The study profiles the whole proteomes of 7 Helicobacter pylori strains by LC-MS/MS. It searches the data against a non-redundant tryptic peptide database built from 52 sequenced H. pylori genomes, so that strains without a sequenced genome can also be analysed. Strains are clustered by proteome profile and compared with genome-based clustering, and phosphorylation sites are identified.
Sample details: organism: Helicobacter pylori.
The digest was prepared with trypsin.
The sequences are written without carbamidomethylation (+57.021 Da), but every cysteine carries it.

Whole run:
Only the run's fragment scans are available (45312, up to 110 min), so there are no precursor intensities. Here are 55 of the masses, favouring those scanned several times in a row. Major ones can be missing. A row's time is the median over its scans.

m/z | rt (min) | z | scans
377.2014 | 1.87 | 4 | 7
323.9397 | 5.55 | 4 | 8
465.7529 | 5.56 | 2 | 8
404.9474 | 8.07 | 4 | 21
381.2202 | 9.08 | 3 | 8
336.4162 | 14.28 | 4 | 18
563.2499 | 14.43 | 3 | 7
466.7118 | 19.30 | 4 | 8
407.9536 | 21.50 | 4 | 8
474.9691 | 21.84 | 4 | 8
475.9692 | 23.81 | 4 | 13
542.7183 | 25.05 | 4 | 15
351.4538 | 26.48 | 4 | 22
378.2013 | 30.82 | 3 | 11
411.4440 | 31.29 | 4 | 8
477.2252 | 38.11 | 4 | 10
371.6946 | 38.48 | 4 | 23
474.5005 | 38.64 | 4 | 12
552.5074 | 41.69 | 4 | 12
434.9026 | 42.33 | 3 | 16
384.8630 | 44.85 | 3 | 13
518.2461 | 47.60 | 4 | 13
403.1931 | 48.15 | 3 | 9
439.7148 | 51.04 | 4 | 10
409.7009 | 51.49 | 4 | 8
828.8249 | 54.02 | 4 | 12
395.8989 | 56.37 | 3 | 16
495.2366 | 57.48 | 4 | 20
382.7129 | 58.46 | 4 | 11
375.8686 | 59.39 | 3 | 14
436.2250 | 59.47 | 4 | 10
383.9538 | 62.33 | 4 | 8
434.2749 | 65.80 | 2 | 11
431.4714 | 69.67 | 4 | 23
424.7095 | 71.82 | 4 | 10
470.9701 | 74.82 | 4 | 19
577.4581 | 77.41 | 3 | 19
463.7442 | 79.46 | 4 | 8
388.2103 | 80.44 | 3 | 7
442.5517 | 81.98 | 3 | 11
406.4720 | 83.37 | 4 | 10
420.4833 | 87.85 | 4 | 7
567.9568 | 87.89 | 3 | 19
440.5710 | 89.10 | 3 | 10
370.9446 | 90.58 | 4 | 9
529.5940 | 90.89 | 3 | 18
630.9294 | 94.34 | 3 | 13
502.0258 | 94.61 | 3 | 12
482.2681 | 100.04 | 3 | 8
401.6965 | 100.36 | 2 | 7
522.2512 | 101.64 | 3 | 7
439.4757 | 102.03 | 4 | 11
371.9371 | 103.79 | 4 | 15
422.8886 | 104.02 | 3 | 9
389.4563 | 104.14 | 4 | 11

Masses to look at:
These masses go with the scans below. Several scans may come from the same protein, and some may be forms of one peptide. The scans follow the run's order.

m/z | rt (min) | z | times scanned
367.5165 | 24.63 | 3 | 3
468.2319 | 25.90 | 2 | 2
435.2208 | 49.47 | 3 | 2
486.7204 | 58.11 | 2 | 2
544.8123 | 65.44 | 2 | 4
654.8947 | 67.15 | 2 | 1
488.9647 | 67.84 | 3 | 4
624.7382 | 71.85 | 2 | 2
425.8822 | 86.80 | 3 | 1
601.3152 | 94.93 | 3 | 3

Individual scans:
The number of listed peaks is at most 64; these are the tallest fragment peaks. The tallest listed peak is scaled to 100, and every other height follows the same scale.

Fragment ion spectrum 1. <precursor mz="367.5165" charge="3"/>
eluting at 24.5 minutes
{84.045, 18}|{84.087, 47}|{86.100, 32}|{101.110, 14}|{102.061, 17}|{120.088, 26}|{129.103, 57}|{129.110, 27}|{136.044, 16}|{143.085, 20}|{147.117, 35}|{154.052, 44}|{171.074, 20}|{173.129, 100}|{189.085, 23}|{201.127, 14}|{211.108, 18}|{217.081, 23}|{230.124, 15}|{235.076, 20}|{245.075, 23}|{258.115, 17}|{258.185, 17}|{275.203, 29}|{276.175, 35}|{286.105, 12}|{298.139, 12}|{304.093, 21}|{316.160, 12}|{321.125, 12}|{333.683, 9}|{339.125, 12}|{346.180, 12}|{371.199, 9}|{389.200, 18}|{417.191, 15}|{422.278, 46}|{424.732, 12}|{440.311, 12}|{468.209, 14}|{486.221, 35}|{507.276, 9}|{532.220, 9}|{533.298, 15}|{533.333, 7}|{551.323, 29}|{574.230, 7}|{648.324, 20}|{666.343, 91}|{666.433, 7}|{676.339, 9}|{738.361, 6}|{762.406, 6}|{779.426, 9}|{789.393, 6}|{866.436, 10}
Rank 1: SM[+15.9949]SIDEFKK, 99%
Protein: Outer membrane protein (C2842_01640, A0AAC8MZW6)
Annotated peaks:
- 84.045: E-H2O immonium
- 129.103: y1-H2O+
- 235.076: b2+
- 258.185: y2-NH3+
- 275.203: y2+
- 304.093: b3-H2O+
- 333.683: y5++
- 422.278: y3+
- 424.732: y7-H2O++
- 486.221: b5-CH4SO+
- 533.298: y4-H2O+
- 551.323: y4+
- 648.324: y5-H2O+
- 666.343: y5+
- 762.406: y6-NH3+
- 779.426: y6+

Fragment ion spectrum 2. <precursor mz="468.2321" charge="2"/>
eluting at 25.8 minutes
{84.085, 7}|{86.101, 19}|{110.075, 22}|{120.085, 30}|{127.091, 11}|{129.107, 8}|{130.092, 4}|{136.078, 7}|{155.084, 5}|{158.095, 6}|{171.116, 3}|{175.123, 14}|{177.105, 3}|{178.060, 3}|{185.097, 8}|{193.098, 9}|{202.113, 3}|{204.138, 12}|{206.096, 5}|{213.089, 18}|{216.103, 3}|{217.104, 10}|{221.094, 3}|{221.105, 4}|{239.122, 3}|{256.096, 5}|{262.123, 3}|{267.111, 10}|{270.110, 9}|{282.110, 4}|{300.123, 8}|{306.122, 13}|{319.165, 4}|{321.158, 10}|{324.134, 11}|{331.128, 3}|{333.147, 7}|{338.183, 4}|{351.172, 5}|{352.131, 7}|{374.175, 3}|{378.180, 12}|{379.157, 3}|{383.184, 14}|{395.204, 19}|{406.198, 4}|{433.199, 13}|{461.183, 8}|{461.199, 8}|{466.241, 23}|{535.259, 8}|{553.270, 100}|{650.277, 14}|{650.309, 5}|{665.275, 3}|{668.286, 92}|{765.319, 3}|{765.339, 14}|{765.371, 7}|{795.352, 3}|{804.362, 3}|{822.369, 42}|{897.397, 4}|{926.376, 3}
Rank 1: LGPDSAGYR, 99%
Protein: Hydantoinase/oxoprolinase family protein (RGC53_06750, A0AAW8XF78)
Annotated peaks:
- 136.078: Y immonium
- 158.095: y1-NH3+
- 270.110: int(GPD)
- 321.158: y2-NH3+
- 331.128: int(DSAG)
- 338.183: y2+
- 374.175: y7-H2O++
- 378.180: y3-NH3+
- 383.184: y7++
- 395.204: y3+
- 466.241: y4+
- 535.259: y5-H2O+
- 553.270: y5+
- 650.277: y6-H2O+
- 765.339: y7+
- 804.362: y8-H2O+
- 822.369: y8+

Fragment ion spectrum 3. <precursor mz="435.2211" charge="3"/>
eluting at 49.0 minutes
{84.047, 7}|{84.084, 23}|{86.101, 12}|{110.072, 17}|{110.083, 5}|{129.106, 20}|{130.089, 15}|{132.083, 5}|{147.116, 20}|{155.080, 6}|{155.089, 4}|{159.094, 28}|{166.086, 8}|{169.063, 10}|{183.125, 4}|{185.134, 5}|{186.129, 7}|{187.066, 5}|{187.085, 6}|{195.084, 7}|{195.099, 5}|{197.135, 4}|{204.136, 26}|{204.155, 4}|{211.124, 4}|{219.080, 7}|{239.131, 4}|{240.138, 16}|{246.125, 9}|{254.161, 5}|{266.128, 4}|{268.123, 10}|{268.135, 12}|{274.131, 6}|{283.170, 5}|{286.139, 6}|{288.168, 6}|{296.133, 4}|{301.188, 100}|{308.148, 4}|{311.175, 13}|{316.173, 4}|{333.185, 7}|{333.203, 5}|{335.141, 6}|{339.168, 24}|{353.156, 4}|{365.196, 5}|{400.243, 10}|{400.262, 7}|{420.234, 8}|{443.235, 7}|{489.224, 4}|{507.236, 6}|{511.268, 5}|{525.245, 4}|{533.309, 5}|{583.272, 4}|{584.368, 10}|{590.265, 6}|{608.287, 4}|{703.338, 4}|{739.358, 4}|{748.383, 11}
Rank 1: VM[+15.9949]ATHGGTISWK, 60%
Protein: Hydantoinase/oxoprolinase family protein (RGC53_06750, A0AAW8XF78), if the peptide is right
Annotated peaks:
- 110.072: H immonium
- 159.094: W immonium
- 443.235: y8++
- 533.309: y4+

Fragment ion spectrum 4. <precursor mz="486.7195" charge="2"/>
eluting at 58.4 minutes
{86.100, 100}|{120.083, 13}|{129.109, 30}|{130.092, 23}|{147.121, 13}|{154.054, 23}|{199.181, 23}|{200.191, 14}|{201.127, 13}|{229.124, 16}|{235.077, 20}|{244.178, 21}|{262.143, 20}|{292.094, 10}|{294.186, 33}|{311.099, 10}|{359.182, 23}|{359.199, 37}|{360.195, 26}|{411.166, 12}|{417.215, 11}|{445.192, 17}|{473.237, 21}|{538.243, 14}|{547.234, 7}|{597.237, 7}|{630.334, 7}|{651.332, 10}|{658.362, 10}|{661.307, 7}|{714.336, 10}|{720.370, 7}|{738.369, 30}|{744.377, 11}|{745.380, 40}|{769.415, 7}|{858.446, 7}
Compared with scan 1, this peptide measures about 128.10 Da lighter. Shared peaks include that scan's b2+. Shifted by that mass: that scan's y5+ to 538.243 (y4+ here), y6+ to 651.332 (y5+ here).
Rank 1: SM[+15.9949]SIDEFK, 99%
Protein: Outer membrane protein (C2842_01640, A0AAC8MZW6)
Annotated peaks:
- 120.083: F immonium
- 235.077: b2+
- 294.186: y2+
- 538.243: y4+
- 651.332: y5+
- 720.370: y6-H2O+
- 738.369: y6+

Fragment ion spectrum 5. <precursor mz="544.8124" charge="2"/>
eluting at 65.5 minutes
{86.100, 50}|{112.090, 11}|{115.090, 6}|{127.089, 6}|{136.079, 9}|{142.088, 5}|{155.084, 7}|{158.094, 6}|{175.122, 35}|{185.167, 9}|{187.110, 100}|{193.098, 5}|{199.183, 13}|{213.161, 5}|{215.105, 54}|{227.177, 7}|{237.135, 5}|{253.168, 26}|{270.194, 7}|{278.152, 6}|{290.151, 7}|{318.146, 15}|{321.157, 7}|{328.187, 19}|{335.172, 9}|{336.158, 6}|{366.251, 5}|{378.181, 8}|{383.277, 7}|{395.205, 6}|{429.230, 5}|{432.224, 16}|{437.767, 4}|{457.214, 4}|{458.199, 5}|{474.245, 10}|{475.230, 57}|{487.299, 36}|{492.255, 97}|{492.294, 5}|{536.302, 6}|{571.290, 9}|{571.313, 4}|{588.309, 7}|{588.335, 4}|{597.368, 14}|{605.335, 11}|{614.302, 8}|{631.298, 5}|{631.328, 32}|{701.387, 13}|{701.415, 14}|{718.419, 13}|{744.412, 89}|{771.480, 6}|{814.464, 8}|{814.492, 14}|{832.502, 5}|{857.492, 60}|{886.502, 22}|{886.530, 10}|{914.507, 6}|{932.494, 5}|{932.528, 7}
Rank 1: DVILRPGYR, 99%
Protein: Hydantoinase/oxoprolinase family protein (RGC53_06750, A0AAW8XF78)
Annotated peaks:
- 158.094: y1-NH3+
- 175.122: y1+
- 187.110: a2+
- 213.161: int(VI)
- 215.105: b2+
- 227.177: int(IL)
- 270.194: int(LR)
- 318.146: int(PGY)
- 321.157: y2-NH3+
- 328.187: b3+
- 378.181: y3-NH3+
- 383.277: int(ILR)
- 395.205: y3+
- 437.767: y7++
- 474.245: y4-H2O+
- 475.230: y4-NH3+
- 487.299: y8++
- 492.255: y4+
- 536.302: prec-NH3++
- 597.368: b5+
- 631.328: y5-NH3+
- 744.412: y6-NH3+
- 857.492: y7-NH3+
- 914.507: b8+

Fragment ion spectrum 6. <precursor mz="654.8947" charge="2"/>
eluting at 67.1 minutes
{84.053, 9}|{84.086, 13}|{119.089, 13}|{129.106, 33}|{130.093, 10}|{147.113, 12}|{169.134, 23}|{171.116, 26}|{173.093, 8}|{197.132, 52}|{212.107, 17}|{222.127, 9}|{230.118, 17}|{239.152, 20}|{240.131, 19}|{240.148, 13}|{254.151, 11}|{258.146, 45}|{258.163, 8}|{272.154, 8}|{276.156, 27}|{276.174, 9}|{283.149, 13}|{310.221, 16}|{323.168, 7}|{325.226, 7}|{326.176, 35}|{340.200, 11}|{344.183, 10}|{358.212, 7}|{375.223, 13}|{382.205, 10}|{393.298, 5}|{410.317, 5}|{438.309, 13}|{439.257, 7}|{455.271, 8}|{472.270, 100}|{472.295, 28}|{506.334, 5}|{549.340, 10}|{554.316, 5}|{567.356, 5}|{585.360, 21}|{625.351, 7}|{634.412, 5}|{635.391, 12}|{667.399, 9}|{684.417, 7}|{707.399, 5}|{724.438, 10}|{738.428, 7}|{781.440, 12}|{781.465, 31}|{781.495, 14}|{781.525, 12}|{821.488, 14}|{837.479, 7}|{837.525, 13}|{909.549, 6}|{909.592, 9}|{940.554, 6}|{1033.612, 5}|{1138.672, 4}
Rank 1: VATQKPVIPVEK, 99%
Protein: Hydantoinase/oxoprolinase family protein (RGC53_06750, A0AAW8XF78)
Annotated peaks:
- 147.113: y1+
- 171.116: b2+
- 254.151: b3-H2O+
- 258.146: y2-H2O+
- 276.156: y2+
- 325.226: int(KPV)
- 340.200: int(TQK-H2O)
- 358.212: int(TQK)
- 375.223: y3+
- 382.205: b4-H2O+
- 438.309: int(KPVI)
- 439.257: int(IPVE)
- 472.270: y4+
- 506.334: int(PVIPV)
- 567.356: y5-H2O+
- 585.360: y5+
- 667.399: y6-NH3+
- 684.417: y6+
- 707.399: b7-NH3+
- 724.438: b7+
- 781.495: y7+
- 837.525: b8+
- 909.592: y8+
- 1138.672: y10+

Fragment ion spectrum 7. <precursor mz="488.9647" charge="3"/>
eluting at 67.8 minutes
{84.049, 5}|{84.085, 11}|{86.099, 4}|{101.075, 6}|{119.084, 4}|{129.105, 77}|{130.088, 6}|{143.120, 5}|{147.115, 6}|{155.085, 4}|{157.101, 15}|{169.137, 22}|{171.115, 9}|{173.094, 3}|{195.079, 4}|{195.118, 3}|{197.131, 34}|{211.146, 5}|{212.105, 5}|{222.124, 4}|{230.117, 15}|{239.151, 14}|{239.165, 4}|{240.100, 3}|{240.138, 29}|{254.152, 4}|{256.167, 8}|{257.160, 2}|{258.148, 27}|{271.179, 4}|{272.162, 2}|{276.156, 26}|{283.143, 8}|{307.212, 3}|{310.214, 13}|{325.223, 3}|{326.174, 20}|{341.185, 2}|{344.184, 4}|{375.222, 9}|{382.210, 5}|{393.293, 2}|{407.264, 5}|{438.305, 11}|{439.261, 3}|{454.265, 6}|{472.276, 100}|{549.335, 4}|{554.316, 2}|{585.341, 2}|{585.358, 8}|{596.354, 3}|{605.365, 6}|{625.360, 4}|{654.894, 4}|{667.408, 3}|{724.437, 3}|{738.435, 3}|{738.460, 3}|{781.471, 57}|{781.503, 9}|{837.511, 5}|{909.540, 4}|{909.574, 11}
Against scan 6, this peptide measures about 156.10 Da heavier. Shared peaks include that scan's y1+, y2+, y3+, y4+, y5+ and y8+.
Rank 1: GVVATQKPVIPVEK, 99%
Protein: Hydantoinase/oxoprolinase family protein (RGC53_06750, A0AAW8XF78)
Annotated peaks:
- 86.099: L/I immonium
- 130.088: y1-NH3+
- 147.115: y1+
- 211.146: int(IP)
- 254.152: int(VAT-H2O)
- 256.167: b3+
- 257.160: int(QK)
- 258.148: y2-H2O+
- 272.162: int(VAT)
- 276.156: y2+
- 310.214: int(PVI)
- 325.223: int(KPV)
- 326.174: int(PVE)
- 375.222: y3+
- 407.264: int(PVIP)
- 438.305: int(KPVI)
- 454.265: y4-H2O+
- 472.276: y4+
- 585.358: y5+
- 596.354: y11-H2O++
- 605.365: y11++
- 654.894: y12++
- 667.408: y6-NH3+
- 781.471: b8+
- 909.574: y8+

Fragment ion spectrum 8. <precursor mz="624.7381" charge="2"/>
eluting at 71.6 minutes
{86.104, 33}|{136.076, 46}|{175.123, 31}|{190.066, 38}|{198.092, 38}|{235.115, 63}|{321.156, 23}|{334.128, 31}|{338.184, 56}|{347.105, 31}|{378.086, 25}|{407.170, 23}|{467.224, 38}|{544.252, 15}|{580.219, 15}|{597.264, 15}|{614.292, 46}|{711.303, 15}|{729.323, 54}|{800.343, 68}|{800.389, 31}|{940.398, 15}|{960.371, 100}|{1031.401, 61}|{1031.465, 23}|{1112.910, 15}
Rank 1: GCACADFEYR, 99%
Protein: Hydantoinase/oxoprolinase family protein (RGC53_06750, A0AAW8XF78)
Annotated peaks:
- 136.076: Y immonium
- 190.066: a2+
- 321.156: y2-NH3+
- 338.184: y2+
- 467.224: y3+
- 597.264: y4-NH3+
- 614.292: y4+
- 711.303: y5-H2O+
- 729.323: y5+
- 800.343: y6+
- 960.371: y7+

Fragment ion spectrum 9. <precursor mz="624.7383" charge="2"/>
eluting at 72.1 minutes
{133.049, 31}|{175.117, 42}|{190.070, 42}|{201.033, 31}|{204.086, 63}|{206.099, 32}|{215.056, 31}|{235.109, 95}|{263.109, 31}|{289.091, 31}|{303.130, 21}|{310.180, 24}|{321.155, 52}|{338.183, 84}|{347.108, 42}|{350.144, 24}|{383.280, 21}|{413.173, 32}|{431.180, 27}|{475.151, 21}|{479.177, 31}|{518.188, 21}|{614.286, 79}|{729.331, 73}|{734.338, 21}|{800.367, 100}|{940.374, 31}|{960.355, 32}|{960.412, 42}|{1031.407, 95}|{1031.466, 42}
The same precursor as scan 8. Shared peaks include that scan's y2+, y4+ and y5+.
Rank 1: GCACADFEYR, 99%
Protein: Hydantoinase/oxoprolinase family protein (RGC53_06750, A0AAW8XF78)
Annotated peaks:
- 175.117: y1+
- 289.091: b3+
- 321.155: y2-NH3+
- 338.183: y2+
- 614.286: y4+
- 729.331: y5+
- 800.367: y6+
- 1031.407: y8+

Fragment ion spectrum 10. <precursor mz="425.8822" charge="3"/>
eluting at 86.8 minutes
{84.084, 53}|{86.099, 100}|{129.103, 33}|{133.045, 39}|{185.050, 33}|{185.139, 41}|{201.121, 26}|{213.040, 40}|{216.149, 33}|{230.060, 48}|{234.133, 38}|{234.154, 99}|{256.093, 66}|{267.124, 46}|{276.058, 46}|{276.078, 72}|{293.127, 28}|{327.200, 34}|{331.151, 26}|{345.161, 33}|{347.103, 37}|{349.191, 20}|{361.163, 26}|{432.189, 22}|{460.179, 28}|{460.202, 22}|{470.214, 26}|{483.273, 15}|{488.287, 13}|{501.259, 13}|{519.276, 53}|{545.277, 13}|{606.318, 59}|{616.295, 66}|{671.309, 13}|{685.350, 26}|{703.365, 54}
Rank 1: IACDIPSGIDSK, 90%
Protein: NAD(P)H-hydrate epimerase (nnrE, A0A7K1NZ85)
Annotated peaks:
- 86.099: L/I immonium
- 129.103: y1-H2O+
- 133.045: C(cam) immonium
- 345.161: b3+
- 347.103: int(ACD)
- 460.179: b4+
- 501.259: y5-H2O+
- 519.276: y5+
- 606.318: y6+
- 685.350: y7-H2O+
- 703.365: y7+

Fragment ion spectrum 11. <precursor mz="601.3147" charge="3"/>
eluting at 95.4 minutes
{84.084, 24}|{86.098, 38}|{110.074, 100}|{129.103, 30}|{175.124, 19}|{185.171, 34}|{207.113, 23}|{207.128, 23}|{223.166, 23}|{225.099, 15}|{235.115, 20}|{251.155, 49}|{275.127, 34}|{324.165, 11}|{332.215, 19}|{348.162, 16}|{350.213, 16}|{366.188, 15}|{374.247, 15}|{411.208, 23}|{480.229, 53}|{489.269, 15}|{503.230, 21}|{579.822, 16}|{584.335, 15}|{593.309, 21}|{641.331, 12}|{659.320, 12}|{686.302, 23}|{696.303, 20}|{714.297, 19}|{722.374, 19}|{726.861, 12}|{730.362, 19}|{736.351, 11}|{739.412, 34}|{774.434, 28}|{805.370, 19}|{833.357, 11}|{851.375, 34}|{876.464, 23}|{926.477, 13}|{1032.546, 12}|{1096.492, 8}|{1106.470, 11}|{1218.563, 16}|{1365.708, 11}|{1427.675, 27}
Rank 1: not identified

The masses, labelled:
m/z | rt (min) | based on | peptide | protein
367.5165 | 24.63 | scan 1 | SM[+15.9949]SIDEFKK | Outer membrane protein (A0AAC8MZW6)
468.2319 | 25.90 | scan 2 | LGPDSAGYR | Hydantoinase/oxoprolinase family protein (A0AAW8XF78)
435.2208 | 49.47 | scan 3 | VM[+15.9949]ATHGGTISWK (uncertain) | Hydantoinase/oxoprolinase family protein (A0AAW8XF78), if the peptide is right
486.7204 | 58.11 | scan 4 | SM[+15.9949]SIDEFK | Outer membrane protein (A0AAC8MZW6)
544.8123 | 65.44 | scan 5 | DVILRPGYR | Hydantoinase/oxoprolinase family protein (A0AAW8XF78)
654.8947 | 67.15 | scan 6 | VATQKPVIPVEK | Hydantoinase/oxoprolinase family protein (A0AAW8XF78)
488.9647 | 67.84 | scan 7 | GVVATQKPVIPVEK | Hydantoinase/oxoprolinase family protein (A0AAW8XF78)
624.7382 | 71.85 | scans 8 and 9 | GCACADFEYR | Hydantoinase/oxoprolinase family protein (A0AAW8XF78)
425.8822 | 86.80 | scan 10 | IACDIPSGIDSK | nnrE
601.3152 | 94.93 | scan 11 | unknown | -

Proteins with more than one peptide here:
- Scans 1 and 4: 2 peptides of Outer membrane protein (C2842_01640, A0AAC8MZW6). These scans cover residues 165-173 of its 745 residues.
- Scans 2, 5, 6, 7, 8 and 9: 5 peptides of Hydantoinase/oxoprolinase family protein (RGC53_06750, A0AAW8XF78). These scans cover residues 362-370, 499-508, 557-565 and 625-638 of its 713 residues. Scan 3 may belong here too.